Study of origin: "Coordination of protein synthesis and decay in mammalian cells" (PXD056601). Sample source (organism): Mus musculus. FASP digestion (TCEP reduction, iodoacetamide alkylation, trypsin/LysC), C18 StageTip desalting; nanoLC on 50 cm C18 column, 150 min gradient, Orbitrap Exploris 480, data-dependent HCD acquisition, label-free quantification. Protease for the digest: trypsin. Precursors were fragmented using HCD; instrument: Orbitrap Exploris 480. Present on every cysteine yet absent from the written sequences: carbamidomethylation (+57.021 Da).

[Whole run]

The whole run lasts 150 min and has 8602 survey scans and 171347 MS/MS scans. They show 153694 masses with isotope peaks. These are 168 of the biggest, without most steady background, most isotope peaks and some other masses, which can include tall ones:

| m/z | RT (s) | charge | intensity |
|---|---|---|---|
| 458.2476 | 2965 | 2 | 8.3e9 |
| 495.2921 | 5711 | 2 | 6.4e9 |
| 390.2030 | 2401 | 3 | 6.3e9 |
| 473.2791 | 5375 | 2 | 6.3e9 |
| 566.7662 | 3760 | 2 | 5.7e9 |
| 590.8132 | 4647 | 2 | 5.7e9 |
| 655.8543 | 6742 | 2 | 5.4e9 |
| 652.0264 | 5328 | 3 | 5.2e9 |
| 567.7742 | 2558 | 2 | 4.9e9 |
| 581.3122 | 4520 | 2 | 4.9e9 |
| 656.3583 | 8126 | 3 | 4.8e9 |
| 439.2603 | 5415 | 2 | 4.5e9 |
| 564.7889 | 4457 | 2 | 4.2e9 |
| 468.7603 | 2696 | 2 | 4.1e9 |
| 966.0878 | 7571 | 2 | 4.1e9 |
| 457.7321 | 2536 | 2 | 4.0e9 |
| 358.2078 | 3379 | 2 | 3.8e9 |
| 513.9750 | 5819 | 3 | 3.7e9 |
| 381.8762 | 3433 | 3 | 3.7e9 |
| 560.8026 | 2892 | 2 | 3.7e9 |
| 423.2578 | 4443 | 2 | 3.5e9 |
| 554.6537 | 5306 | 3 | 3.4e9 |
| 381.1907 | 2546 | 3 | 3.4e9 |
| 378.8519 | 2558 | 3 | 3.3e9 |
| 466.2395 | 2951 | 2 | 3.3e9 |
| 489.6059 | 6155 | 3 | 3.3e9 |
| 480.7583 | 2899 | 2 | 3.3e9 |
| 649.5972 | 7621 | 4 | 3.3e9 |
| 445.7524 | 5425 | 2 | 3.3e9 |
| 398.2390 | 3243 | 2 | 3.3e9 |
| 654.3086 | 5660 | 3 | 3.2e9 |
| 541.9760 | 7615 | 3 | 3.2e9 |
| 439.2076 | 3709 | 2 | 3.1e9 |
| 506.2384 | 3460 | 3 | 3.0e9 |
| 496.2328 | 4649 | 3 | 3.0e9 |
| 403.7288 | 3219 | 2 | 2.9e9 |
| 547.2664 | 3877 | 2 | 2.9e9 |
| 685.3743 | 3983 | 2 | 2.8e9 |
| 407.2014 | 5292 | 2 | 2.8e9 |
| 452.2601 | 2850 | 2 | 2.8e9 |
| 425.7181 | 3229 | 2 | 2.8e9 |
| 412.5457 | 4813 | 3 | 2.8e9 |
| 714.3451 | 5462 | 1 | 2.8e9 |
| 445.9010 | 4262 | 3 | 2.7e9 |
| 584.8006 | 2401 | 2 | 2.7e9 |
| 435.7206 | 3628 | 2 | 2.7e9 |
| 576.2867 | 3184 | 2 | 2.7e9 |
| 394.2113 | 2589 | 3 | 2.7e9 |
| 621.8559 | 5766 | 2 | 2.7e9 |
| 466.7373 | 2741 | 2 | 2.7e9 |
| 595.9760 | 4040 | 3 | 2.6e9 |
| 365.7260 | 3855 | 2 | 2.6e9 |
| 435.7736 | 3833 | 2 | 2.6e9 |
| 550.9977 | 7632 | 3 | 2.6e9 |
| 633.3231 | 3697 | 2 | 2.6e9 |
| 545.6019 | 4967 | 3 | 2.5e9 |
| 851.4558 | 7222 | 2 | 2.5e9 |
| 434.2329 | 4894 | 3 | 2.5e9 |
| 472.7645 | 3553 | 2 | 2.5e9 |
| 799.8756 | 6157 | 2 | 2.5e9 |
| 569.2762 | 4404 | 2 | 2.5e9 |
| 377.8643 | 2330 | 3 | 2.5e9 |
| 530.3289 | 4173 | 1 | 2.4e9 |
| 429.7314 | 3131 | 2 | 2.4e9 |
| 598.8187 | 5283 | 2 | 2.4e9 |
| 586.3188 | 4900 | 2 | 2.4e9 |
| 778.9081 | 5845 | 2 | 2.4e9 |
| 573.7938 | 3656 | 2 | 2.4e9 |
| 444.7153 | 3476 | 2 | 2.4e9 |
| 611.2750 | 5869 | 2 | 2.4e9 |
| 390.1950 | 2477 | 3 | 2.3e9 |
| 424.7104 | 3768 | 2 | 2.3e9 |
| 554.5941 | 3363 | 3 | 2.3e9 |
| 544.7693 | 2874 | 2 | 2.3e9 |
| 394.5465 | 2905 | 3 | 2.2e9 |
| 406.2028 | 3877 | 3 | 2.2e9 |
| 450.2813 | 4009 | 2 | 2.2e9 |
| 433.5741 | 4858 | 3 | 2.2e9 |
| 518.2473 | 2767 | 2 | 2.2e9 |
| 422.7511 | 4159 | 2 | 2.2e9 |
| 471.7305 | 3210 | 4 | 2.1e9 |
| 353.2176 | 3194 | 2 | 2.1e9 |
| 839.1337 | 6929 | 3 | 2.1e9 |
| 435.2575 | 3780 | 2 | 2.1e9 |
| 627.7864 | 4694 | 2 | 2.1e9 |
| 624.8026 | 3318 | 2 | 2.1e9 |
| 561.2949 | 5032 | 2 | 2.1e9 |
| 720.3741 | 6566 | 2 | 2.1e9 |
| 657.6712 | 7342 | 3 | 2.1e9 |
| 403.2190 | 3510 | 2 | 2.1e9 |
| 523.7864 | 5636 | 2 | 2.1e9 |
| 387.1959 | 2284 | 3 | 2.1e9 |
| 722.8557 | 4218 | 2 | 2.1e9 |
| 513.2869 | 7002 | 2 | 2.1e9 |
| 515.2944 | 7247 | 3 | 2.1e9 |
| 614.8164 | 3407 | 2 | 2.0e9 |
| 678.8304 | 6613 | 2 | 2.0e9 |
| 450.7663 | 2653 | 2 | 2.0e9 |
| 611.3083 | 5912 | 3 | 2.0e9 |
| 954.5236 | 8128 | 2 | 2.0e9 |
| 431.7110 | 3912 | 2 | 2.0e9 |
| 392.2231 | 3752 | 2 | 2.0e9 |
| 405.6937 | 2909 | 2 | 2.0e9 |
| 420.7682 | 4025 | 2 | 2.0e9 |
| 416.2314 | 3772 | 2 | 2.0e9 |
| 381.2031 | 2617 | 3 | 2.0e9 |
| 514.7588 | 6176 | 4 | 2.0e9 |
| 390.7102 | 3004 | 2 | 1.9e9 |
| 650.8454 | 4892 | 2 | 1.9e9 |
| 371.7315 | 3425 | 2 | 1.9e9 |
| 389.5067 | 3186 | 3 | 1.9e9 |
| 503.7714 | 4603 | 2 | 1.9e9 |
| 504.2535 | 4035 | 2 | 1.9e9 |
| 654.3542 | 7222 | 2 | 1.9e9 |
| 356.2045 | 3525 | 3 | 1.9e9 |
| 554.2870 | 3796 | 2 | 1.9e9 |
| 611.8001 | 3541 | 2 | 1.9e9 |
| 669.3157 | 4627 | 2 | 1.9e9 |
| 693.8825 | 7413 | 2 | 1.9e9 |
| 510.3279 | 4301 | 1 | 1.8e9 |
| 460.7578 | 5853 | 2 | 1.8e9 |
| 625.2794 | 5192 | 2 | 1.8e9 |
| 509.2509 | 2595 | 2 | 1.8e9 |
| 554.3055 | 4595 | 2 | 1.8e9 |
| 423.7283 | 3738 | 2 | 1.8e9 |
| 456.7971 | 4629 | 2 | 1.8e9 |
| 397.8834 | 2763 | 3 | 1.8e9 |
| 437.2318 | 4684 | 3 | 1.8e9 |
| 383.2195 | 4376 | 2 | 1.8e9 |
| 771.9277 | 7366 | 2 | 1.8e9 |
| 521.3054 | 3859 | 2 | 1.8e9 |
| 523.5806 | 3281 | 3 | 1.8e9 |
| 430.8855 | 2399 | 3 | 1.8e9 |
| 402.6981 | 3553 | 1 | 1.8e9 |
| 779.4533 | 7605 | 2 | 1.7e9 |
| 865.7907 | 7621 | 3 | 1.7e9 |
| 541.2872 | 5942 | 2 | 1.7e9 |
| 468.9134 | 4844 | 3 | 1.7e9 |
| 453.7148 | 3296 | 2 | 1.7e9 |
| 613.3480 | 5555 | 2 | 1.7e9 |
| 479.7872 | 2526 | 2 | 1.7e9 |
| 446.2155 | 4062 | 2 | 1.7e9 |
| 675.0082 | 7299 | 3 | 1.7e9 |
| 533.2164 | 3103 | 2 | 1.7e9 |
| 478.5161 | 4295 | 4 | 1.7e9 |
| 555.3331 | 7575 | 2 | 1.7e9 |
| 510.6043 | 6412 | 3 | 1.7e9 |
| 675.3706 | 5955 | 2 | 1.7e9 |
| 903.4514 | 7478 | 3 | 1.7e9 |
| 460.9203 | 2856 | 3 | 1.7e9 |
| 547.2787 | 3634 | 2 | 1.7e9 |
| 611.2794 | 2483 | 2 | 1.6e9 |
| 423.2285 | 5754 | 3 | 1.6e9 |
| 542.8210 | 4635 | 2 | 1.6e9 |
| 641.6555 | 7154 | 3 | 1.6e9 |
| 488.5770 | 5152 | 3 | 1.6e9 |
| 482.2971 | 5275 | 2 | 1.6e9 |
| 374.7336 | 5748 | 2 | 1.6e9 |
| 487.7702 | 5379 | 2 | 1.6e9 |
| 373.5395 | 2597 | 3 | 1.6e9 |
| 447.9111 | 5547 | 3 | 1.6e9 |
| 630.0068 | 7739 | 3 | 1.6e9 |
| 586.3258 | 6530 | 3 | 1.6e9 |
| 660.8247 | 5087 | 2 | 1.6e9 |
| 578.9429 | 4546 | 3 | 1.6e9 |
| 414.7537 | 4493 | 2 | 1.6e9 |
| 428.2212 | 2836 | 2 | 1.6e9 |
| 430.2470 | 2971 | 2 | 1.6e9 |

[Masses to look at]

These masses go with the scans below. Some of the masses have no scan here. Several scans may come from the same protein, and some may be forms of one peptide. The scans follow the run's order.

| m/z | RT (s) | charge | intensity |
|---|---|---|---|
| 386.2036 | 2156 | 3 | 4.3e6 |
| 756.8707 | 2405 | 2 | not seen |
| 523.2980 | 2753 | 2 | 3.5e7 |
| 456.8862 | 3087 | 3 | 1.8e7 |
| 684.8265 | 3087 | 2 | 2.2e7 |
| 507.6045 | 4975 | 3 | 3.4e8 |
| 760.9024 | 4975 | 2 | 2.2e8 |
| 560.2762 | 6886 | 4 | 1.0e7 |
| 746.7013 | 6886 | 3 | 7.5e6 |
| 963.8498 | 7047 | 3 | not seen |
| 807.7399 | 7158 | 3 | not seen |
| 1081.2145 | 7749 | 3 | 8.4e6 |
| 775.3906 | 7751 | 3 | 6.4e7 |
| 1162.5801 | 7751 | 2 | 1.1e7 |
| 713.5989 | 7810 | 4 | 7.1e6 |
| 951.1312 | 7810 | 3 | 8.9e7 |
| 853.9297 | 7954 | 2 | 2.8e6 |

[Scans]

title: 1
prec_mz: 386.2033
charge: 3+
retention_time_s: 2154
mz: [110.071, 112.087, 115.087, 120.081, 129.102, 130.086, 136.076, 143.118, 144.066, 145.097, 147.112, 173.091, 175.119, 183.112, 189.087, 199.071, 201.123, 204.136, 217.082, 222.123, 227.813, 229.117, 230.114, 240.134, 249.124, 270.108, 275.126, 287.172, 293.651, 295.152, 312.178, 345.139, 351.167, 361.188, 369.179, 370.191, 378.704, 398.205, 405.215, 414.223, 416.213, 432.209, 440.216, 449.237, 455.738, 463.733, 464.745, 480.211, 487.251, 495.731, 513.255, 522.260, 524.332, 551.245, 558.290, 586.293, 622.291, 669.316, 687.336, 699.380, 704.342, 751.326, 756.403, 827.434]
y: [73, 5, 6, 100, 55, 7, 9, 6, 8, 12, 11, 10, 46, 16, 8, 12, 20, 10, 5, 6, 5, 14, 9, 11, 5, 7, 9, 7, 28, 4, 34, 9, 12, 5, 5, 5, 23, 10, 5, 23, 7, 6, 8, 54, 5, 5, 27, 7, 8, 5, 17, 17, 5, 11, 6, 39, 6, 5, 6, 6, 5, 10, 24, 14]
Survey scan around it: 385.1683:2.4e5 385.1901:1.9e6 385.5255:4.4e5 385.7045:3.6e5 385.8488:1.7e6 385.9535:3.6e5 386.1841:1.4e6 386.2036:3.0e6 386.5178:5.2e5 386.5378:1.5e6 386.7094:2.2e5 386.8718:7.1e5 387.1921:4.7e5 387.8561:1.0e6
Call: LDTAGLHHHR (high)
Matched peaks: immonium H 110.071, immonium R-NH3 112.087, internal TA-CO 145.097, internal TA 173.091, y1 175.119, internal DT-CO 189.087, internal DT-H2O 199.071, a2 201.123, internal DT 217.082, b2 229.117, internal TAG 230.114, internal HH 275.126, y4²⁺ 293.651, y2-NH3 295.152, y2 312.178, internal DTAG 345.139, y6-NH3²⁺ 370.191, y6²⁺ 378.704, y7²⁺ 414.223, y3-NH3 432.209, b5-H2O 440.216, y3 449.237, y8-H2O²⁺ 455.738, y8²⁺ 464.745, y9-H2O²⁺ 513.255, y9²⁺ 522.260, y4 586.293, y5 699.380, y6 756.403, y7 827.434
Probably co-isolated: FEKEAAEM[+15.9949]GK, charge 3, m/z 385.85; its peaks: y1 147.112, y2 204.136, y3 351.167, b3 405.215, y4 480.211, y5 551.245, y6 622.291, y7 751.326

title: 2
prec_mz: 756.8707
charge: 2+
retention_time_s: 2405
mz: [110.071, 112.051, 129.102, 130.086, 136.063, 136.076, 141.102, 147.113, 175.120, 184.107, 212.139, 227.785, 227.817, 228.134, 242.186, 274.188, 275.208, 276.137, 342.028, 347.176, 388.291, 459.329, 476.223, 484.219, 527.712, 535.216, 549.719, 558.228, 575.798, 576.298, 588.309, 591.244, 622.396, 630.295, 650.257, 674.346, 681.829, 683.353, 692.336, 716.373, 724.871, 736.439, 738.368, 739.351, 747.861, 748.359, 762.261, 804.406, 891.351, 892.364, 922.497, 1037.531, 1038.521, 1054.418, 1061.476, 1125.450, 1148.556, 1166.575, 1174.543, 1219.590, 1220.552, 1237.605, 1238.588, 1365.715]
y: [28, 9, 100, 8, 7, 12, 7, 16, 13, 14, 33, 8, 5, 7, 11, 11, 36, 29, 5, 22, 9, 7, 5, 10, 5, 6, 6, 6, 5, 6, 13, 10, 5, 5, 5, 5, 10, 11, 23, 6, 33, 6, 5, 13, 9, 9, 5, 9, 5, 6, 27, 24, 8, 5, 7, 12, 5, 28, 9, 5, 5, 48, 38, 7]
Call: M[+15.9949]KAEDGENYAIKK (high)
Matched peaks: y1-H2O 129.102, y1-NH3 130.086, immonium Y 136.076, y1 147.113, b2-CH4SO 212.139, internal IK 242.186, y2 275.208, b2 276.137, b3 347.176, y3 388.291, y4 459.329, b4 476.223, b9²⁺ 527.712, b5 591.244, y5 622.396, y12-H2O²⁺ 674.346, y12²⁺ 683.353, p-CH4SO²⁺ 724.871, y6 736.439, p-H2O²⁺ 747.861, p-NH3²⁺ 748.359, b8 891.351, y8 922.497, y9 1037.531, b9 1054.418, b10 1125.450, y10-H2O 1148.556, y10 1166.575, b11-CH4SO 1174.543, y11-H2O 1219.590, y11 1237.605, y12 1365.715

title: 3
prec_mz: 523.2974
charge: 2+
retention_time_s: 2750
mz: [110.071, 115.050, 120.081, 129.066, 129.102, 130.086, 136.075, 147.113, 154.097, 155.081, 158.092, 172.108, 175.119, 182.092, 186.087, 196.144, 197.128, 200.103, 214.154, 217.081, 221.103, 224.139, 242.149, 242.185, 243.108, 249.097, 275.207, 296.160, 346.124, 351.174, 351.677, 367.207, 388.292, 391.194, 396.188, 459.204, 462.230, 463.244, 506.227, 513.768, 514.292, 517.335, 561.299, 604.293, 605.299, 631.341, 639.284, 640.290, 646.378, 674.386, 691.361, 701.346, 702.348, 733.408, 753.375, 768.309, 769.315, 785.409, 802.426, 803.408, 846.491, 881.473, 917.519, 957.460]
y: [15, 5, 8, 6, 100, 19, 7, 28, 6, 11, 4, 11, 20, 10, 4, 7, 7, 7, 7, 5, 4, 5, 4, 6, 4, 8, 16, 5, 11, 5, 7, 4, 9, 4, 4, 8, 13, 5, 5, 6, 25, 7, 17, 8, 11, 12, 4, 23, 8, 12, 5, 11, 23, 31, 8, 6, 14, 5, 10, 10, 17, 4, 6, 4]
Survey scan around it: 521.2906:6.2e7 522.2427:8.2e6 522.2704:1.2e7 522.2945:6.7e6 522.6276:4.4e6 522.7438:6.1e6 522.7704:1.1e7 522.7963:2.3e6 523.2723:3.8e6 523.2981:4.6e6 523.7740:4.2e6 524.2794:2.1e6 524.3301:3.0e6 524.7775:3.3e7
Call: QALSEEIKK (high)
Matched peaks: y1-H2O 129.102, y1-NH3 130.086, y1 147.113, a2 172.108, b2-H2O 182.092, b2 200.103, y2 275.207, b3-NH3 296.160, internal SEE 346.124, y6²⁺ 367.207, y3 388.292, p-H2O²⁺ 514.292, y4 517.335, b6-H2O 640.290, y5 646.378, y6 733.408, b7-H2O 753.375, y7 846.491, b8-H2O 881.473

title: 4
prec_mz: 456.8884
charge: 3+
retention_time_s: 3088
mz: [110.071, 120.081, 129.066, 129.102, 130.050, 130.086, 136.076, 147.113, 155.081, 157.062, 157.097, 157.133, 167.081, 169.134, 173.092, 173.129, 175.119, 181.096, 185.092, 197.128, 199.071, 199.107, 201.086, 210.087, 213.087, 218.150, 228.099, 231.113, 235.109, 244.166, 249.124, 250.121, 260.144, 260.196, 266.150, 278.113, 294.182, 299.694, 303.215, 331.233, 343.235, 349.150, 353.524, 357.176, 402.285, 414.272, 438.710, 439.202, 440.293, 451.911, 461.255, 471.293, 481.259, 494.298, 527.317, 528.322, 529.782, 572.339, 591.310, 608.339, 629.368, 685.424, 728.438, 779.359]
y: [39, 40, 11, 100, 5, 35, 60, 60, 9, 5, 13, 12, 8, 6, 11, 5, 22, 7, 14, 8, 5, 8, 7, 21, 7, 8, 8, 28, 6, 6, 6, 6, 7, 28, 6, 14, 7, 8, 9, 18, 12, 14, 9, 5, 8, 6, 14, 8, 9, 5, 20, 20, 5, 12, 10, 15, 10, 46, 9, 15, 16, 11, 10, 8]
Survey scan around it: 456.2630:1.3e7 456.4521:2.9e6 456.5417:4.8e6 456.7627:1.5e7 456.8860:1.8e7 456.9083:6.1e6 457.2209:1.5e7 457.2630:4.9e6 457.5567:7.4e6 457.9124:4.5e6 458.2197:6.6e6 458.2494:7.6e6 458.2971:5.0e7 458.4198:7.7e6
Call: MKAEDGENYAIK (high)
Matched peaks: y1-H2O 129.102, y1-NH3 130.086, immonium Y 136.076, y1 147.113, b2 260.144, y2 260.196, y3 331.233, internal NYA 349.150, y4 494.298, y5-NH3 591.310, y5 608.339

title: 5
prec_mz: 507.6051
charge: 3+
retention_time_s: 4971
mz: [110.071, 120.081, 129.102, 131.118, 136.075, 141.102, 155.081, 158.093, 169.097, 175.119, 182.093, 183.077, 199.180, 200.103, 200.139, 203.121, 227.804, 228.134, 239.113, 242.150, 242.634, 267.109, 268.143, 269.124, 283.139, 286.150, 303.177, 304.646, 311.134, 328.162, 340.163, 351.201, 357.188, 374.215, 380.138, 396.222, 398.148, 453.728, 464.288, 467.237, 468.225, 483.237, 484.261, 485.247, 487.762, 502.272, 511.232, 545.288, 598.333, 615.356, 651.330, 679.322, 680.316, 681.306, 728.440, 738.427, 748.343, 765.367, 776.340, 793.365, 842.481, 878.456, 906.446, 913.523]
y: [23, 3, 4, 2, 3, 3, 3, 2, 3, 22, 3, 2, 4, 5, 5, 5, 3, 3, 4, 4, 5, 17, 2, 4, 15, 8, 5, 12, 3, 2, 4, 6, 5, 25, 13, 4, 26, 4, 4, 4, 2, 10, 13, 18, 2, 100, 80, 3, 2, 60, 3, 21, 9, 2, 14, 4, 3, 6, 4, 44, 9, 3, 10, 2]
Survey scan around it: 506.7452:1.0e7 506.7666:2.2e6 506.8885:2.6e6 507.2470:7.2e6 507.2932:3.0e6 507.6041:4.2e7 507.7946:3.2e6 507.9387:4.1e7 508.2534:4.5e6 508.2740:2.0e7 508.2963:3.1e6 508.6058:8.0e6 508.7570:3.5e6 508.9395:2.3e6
Call: HEMLPANLIQAQR (high)
Matched peaks: immonium H 110.071, internal PA-CO 141.102, y1-NH3 158.093, internal PA 169.097, y1 175.119, internal QA 200.103, internal NL-CO 200.139, internal NL 228.134, a2 239.113, internal IQ 242.150, b2 267.109, internal PAN 283.139, y2-NH3 286.150, y2 303.177, b5²⁺ 304.646, internal QAQ 328.162, b6²⁺ 340.163, y3-NH3 357.188, y3 374.215, b3-H2O 380.138, internal LPAN 396.222, b3 398.148, b8²⁺ 453.728, a4 483.237, y4-H2O 484.261, y4-NH3 485.247, y4 502.272, b4 511.232, y5-NH3 598.333, y5 615.356, a6 651.330, b6 679.322, y6 728.440, a7 765.367, b7-NH3 776.340, b7 793.365, y7 842.481, a8 878.456, b8 906.446, y8 913.523

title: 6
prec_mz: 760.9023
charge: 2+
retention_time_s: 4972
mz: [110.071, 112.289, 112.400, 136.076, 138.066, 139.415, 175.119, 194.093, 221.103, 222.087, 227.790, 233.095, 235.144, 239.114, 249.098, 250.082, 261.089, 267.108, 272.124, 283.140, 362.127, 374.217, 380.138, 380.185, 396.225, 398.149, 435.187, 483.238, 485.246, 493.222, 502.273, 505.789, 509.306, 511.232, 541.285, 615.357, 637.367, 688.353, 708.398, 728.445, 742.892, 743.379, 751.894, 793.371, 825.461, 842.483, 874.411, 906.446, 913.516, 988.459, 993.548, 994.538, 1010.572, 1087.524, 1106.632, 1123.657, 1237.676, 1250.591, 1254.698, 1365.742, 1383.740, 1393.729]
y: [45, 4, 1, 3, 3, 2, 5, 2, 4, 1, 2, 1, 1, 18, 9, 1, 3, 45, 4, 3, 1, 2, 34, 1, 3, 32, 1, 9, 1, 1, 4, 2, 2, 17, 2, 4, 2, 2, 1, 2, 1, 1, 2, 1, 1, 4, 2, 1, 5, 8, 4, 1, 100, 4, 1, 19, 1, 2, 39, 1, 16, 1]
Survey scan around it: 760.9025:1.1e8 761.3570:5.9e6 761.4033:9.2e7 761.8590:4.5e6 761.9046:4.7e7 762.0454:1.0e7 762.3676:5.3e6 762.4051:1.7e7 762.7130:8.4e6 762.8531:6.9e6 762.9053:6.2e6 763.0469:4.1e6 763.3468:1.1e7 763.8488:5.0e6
The same neutral mass as scan 5, at another charge and at about the same time. Shared peaks include that scan's b8, y1, y3, y4, y5, y6, y7 and y8.
Call: HEMLPANLIQAQR (high)
Matched peaks: immonium H 110.071, y1 175.119, internal EM-CO 233.095, a2 239.114, b2-H2O 249.098, internal EM 261.089, b2 267.108, internal PAN 283.140, y3 374.217, b3-H2O 380.138, internal LPAN 396.225, b3 398.149, a4 483.238, y4-NH3 485.246, b4-H2O 493.222, y4 502.273, y9²⁺ 505.789, internal PANLI 509.306, b4 511.232, y5 615.357, internal PANLIQ 637.367, y6 728.445, p-H2O²⁺ 751.894, b7 793.371, y7-NH3 825.461, y7 842.483, b8 906.446, y8 913.516, y9-NH3 993.548, y9 1010.572, y10-NH3 1106.632, y10 1123.657, y11-NH3 1237.676, y11 1254.698, y12 1383.740

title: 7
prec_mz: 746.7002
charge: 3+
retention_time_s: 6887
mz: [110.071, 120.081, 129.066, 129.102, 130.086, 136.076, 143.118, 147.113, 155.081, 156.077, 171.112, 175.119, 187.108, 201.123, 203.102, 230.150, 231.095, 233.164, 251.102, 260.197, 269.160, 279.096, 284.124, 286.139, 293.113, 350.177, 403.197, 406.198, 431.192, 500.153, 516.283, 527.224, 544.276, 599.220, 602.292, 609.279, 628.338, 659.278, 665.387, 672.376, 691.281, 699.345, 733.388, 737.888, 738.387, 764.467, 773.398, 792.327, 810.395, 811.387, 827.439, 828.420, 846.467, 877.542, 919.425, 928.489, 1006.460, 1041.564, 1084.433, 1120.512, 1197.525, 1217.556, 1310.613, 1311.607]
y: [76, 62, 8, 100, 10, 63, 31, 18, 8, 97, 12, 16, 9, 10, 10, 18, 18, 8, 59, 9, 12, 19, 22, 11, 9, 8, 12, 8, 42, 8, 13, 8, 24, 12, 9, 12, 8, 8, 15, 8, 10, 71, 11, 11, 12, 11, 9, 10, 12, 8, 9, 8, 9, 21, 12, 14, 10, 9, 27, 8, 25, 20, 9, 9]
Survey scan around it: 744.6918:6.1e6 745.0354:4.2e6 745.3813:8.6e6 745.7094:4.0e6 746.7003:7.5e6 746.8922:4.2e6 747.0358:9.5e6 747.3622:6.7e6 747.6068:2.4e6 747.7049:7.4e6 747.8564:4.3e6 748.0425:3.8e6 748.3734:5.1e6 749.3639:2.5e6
Call: DYFGAHTYELLTKPGEFIH (high)
Matched peaks: immonium H 110.071, immonium F 120.081, internal GA 129.066, immonium Y 136.076, internal PG 155.081, y1 156.077, internal TK 230.150, a2 251.102, y2 269.160, b2 279.096, internal PGE 284.124, internal YE 293.113, y6²⁺ 350.177, internal YEL 406.198, internal PGEF 431.192, internal PGEFI 544.276, y5 602.292, b6 691.281, y6 699.345, b7 792.327, b14-NH3²⁺ 810.395, y7 827.439, y8 928.489, y9 1041.564, b9 1084.433, b10 1197.525, b11 1310.613, b11 iso1 1311.607

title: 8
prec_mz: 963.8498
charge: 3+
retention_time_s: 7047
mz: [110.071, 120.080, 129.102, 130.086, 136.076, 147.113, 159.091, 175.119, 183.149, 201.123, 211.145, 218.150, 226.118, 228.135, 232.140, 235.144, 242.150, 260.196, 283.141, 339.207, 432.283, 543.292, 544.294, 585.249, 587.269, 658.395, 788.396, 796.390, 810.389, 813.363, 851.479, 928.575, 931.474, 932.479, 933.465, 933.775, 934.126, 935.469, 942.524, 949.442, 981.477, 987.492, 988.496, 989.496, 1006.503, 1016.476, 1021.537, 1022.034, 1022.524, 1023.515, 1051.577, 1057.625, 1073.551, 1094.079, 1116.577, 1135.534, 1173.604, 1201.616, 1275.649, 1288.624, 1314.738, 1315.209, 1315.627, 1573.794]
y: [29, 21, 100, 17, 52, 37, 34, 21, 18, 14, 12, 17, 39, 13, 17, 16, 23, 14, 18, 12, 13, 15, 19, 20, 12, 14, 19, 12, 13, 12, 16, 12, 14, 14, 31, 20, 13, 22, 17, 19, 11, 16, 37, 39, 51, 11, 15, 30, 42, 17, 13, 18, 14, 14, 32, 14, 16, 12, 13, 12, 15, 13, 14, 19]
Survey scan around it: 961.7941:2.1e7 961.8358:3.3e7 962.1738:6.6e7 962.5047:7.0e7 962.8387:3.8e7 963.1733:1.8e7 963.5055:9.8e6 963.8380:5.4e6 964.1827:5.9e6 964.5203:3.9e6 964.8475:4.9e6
Call: KLGESCIFAPANVTSEKEIQAALTLAK (fairly high)
Matched peaks: immonium F 120.080, y1-H2O 129.102, y1-NH3 130.086, y1 147.113, y2-NH3 201.123, y2 218.150, internal PAN 283.141, y4 432.283, b7 788.396, y9 928.575, b8 935.469, y18²⁺ 942.524, b18²⁺ 981.477, b9-H2O 988.496, b9-H2O iso1 989.496, b9 1006.503, y20²⁺ 1051.577, y10 1057.625, b12 1288.624

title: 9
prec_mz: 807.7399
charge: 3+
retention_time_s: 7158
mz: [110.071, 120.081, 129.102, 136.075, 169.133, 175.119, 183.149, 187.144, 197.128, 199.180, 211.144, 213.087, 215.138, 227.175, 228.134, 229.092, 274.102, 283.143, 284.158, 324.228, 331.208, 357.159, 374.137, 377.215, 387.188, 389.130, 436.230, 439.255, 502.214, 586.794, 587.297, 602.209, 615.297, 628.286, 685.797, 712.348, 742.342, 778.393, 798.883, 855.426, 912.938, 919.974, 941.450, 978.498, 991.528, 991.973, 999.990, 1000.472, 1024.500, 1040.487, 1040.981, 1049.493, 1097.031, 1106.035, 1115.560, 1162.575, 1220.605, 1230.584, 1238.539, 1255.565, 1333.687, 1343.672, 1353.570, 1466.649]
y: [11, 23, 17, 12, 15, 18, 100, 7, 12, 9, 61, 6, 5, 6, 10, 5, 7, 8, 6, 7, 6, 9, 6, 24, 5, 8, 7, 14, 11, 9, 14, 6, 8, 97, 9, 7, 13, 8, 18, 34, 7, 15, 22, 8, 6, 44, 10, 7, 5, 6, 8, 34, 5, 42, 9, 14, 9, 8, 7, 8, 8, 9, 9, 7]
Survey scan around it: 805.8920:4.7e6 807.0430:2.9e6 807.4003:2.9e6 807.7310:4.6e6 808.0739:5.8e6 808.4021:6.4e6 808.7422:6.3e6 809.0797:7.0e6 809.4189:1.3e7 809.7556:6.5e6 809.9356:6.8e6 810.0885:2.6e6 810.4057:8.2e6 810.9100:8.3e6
Call: PLLDTGDIIIDGGNSEYRDTTR (fairly high)
Matched peaks: immonium Y 136.075, y1 175.119, a2 183.149, internal LL-CO 199.180, b2 211.144, internal LL 227.175, internal GGN 229.092, internal DTG 274.102, b3 324.228, y3 377.215, internal LDTG 387.188, internal DTGD 389.130, b4 439.255, y11²⁺ 628.286, y12²⁺ 685.797, b7 712.348, y13²⁺ 742.342, y14²⁺ 798.883, y15²⁺ 855.426, y16²⁺ 912.938, y17²⁺ 941.450, y18²⁺ 991.973, y19-H2O²⁺ 1040.487, y19-NH3²⁺ 1040.981, y19²⁺ 1049.493, y20-H2O²⁺ 1097.031, y20²⁺ 1106.035, y21²⁺ 1162.575, y11-NH3 1238.539, y11 1255.565, y12-NH3 1353.570, y13-NH3 1466.649

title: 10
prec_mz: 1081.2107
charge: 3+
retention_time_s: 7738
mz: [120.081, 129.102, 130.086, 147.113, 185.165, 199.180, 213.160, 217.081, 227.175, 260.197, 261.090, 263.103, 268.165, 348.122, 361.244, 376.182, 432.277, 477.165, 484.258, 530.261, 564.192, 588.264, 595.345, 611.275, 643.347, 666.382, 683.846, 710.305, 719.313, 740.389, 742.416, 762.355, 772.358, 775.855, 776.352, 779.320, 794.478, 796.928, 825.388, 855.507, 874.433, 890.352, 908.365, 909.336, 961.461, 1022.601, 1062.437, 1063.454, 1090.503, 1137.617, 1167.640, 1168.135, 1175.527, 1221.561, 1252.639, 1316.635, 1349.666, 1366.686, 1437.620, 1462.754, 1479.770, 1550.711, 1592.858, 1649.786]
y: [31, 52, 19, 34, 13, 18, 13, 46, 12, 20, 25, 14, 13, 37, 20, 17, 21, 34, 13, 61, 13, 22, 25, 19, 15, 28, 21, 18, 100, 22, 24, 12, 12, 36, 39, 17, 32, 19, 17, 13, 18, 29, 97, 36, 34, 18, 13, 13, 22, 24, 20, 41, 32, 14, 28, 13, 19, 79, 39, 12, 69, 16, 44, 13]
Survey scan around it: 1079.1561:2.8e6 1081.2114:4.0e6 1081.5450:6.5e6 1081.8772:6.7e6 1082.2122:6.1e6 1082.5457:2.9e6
Call: TDMESSKEPGLFDLVIINDDLDKAYATLK (high)
Matched peaks: immonium F 120.081, y1-H2O 129.102, y1-NH3 130.086, y1 147.113, internal LV-CO 185.165, internal II-CO 199.180, internal LV 213.160, b2 217.081, internal II 227.175, y2 260.197, internal ME 261.090, internal FD 263.103, internal PGL 268.165, b3 348.122, y3 361.244, y4 432.277, b4 477.165, internal PGLFD 530.261, b5 564.192, b11²⁺ 588.264, y5 595.345, internal PGLFDL 643.347, y6 666.382, y12²⁺ 683.846, b13-H2O²⁺ 710.305, b13²⁺ 719.313, y13²⁺ 740.389, b14²⁺ 775.855, b14²⁺ iso1 776.352, b7 779.320, y7 794.478, y14²⁺ 796.928, b15²⁺ 825.388, b8-H2O 890.352, b8 908.365, b10 1062.437, y10 1137.617, y21²⁺ 1167.640, y21²⁺ iso1 1168.135, b11 1175.527, y11 1252.639, y12-NH3 1349.666, y12 1366.686, b13 1437.620, y13-NH3 1462.754, y13 1479.770, b14 1550.711, y14 1592.858, b15 1649.786

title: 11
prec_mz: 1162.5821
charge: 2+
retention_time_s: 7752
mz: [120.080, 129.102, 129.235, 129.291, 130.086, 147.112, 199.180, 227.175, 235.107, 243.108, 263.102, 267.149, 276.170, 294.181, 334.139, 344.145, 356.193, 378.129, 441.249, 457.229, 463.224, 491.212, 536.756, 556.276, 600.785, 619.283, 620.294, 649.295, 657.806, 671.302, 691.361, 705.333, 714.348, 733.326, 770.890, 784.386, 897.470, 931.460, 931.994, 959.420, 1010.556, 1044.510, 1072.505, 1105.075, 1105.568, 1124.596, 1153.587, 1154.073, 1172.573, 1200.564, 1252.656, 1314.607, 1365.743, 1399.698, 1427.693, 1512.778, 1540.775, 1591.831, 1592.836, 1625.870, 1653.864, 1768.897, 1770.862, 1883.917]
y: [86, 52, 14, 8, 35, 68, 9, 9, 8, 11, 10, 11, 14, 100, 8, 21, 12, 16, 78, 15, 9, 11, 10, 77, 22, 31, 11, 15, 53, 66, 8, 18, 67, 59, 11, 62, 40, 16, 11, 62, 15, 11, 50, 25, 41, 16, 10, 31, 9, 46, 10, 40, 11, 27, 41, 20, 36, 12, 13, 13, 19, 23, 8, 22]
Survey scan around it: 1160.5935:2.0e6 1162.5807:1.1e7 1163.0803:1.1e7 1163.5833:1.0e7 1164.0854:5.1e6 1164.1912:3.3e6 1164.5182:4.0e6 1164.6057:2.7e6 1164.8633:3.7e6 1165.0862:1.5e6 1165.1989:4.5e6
Call: DAFERNPELQNLLLDDFFK (high)
Matched peaks: immonium F 120.080, y1-H2O 129.102, y1-NH3 130.086, y1 147.112, internal LL-CO 199.180, internal LL 227.175, internal DF-CO 235.107, internal QN 243.108, internal DF 263.102, y2-H2O 276.170, y2 294.181, b3 334.139, internal LDD 344.145, internal LQN 356.193, internal DDF 378.129, y3 441.249, internal LLDD 457.229, internal LDDF 491.212, b9²⁺ 536.756, y4 556.276, b10²⁺ 600.785, b5 619.283, b11-NH3²⁺ 649.295, b11²⁺ 657.806, y5 671.302, a6 705.333, b12²⁺ 714.348, b6 733.326, b13²⁺ 770.890, y6 784.386, y7 897.470, b8 959.420, y8 1010.556, a9 1044.510, b9 1072.505, y18²⁺ 1105.075, y18²⁺ iso1 1105.568, y9 1124.596, p-NH3²⁺ 1154.073, a10 1172.573, b10 1200.564, y10 1252.656, b11 1314.607, y11 1365.743, a12 1399.698, b12 1427.693, a13 1512.778, b13 1540.775, y13 1591.831, y13 iso1 1592.836, a14 1625.870, b14 1653.864, b15 1768.897, b16 1883.917

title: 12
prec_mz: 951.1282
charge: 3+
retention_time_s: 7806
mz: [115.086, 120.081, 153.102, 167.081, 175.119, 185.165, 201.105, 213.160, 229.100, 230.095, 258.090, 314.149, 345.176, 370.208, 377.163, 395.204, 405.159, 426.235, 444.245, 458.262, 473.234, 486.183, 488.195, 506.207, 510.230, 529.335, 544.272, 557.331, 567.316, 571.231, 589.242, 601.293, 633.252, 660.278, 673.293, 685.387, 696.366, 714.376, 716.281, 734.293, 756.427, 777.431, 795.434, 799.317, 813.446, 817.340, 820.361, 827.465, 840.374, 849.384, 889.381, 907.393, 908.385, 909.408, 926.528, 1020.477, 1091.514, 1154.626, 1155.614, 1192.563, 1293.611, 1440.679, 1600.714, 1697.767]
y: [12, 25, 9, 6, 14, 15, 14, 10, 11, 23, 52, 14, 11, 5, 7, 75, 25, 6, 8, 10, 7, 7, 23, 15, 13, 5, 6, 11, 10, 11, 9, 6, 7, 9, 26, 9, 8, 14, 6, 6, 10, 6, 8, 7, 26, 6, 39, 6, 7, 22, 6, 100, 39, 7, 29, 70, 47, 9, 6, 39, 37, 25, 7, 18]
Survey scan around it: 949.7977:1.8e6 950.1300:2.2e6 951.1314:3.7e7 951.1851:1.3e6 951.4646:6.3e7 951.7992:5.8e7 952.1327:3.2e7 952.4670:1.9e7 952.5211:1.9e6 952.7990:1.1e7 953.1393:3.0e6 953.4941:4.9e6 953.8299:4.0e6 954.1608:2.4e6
Call: VISTGVQAGIPMPCFTTALSFYDGYR (high)
Matched peaks: immonium F 120.081, y1 175.119, a2 185.165, internal PM-CO 201.105, b2 213.160, internal PM 229.100, internal PC-CO 230.095, internal PC 258.090, internal STGV 345.176, internal QAGI 370.208, y3 395.204, internal PCF 405.159, b5 458.262, internal PMPC 486.183, internal PCFT 506.207, y4 510.230, a6 529.335, b6 557.331, internal PMPCF 633.252, y5 673.293, b7 685.387, b8 756.427, b9-H2O 795.434, b9 813.446, y6 820.361, y14-H2O²⁺ 840.374, y14²⁺ 849.384, y7-H2O 889.381, y7 907.393, b10 926.528, y8 1020.477, y9 1091.514, b12 1154.626, y10 1192.563, y11 1293.611, y12 1440.679, y13 1600.714, y14 1697.767

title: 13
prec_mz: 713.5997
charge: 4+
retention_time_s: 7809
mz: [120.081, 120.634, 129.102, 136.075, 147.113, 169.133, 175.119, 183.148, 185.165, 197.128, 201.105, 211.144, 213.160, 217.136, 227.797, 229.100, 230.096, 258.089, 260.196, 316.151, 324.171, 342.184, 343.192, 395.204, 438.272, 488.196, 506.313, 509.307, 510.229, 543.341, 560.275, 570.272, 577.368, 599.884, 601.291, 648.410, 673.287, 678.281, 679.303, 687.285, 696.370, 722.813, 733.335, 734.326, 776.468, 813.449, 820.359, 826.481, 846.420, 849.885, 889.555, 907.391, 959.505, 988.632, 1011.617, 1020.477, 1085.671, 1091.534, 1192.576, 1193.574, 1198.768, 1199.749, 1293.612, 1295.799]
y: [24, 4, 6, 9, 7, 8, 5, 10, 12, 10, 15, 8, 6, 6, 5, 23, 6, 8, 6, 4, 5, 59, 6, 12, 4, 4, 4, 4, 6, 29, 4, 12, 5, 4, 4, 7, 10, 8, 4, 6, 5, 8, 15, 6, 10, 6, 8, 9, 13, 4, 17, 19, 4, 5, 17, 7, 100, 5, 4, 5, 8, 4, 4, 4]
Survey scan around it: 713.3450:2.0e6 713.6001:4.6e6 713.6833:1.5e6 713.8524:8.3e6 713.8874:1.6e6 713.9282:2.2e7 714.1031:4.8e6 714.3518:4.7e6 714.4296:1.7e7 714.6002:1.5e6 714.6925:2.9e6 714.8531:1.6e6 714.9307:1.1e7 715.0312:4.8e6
Same neutral mass as scan 12, at another charge and at about the same time. The peaks in common include that scan's y4, y5, y6, y7, y8, y9, y10 and y11.
Call: VISTGVQAGIPMPCFTTALSFYDGYR (fairly high)
Matched peaks: immonium F 120.081, immonium Y 136.075, y1 175.119, a2 185.165, b2 213.160, y3 395.204, y4 510.229, y5 673.287, b9 813.449, y6 820.359, y7 907.391, y8 1020.477, y9 1091.534, y10 1192.576, y10 iso1 1193.574, y11 1293.612
Probably co-isolated: MPIPVIQAFGILK, charge 2, m/z 713.93; its peaks: y1 147.113, b2 229.100, y2 260.196, b3 342.184, y5 577.368, y6 648.410, y7 776.468, y8 889.555, y10 1085.671

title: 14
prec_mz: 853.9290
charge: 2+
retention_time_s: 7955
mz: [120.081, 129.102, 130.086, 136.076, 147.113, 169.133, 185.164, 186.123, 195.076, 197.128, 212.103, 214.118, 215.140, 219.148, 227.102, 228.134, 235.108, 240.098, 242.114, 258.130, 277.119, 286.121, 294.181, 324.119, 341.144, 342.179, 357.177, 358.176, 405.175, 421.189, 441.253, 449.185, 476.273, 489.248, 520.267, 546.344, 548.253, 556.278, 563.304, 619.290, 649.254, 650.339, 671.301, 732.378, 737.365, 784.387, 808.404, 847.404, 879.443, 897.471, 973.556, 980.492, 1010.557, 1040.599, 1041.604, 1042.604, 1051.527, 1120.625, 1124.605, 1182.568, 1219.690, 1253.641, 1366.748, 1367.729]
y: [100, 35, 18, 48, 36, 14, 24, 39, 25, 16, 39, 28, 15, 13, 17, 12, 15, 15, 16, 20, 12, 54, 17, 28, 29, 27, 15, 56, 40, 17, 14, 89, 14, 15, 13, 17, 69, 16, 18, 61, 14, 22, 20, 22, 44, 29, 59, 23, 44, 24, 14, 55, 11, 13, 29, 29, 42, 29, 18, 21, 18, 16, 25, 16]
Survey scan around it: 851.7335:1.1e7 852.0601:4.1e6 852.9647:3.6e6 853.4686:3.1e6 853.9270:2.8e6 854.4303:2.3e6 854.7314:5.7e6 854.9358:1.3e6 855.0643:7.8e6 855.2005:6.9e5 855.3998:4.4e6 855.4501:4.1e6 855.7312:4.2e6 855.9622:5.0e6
Compared with scan 11, the neutral mass is about 617.31 Da lighter. Recurring here: scan 11's y2, y3, y4, y5, y6, y7, y8 and y9.
Call: NPELQ[+0.9840]NLLLDDFFK (fairly high)
Matched peaks: immonium F 120.081, y1-H2O 129.102, y1-NH3 130.086, y1 147.113, b2-NH3 195.076, b2 212.103, y2 294.181, b3-NH3 324.119, b3 341.144, internal LQ[+0.9840]N 357.177, y3 441.253, y4 556.278, y5 671.301, y6 784.387, y7 897.471, y8 1010.557, y9 1124.605, y10 1253.641

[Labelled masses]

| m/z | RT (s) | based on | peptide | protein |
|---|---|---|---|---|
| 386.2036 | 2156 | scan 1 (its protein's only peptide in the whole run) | LDTAGLHHHR | Axin1 (rests on one peptide) |
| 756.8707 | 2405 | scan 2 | M[+15.9949]KAEDGENYAIKK | Tbca |
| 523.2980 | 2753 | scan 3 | QALSEEIKK | Guk1 |
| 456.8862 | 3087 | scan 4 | MKAEDGENYAIK | Tbca |
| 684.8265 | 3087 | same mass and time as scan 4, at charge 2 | MKAEDGENYAIK | Tbca |
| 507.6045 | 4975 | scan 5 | HEMLPANLIQAQR | Pgd |
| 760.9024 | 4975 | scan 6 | HEMLPANLIQAQR | Pgd |
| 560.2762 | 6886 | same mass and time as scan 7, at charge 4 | DYFGAHTYELLTKPGEFIH | Pgd |
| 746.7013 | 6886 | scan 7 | DYFGAHTYELLTKPGEFIH | Pgd |
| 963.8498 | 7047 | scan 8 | KLGESCIFAPANVTSEKEIQAALTLAK | Hsd17b10 |
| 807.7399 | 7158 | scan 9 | PLLDTGDIIIDGGNSEYRDTTR | Pgd |
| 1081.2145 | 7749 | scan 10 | TDMESSKEPGLFDLVIINDDLDKAYATLK | Guk1 |
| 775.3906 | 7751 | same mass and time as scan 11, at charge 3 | DAFERNPELQNLLLDDFFK | Pgd |
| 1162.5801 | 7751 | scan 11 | DAFERNPELQNLLLDDFFK | Pgd |
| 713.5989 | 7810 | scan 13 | VISTGVQAGIPMPCFTTALSFYDGYR | Pgd |
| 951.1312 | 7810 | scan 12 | VISTGVQAGIPMPCFTTALSFYDGYR | Pgd |
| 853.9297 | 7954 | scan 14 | NPELQ[+0.9840]NLLLDDFFK | Pgd |

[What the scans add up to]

- Scans 2 and 4: 2 peptides of Tubulin-specific chaperone A (Tbca, P48428). These scans cover residues 40-52 of its 108 residues.
- Scans 3 and 10: 2 peptides of Guanylate kinase (Guk1, Q64520). These scans cover residues 154-191 of its 198 residues.
- Scans 5, 6, 7, 9, 11, 12, 13 and 14: 6 peptides of 6-phosphogluconate dehydrogenase, decarboxylating (Pgd, Q9DCD0). These scans cover residues 90-111, 378-396 and 409-466 of its 483 residues.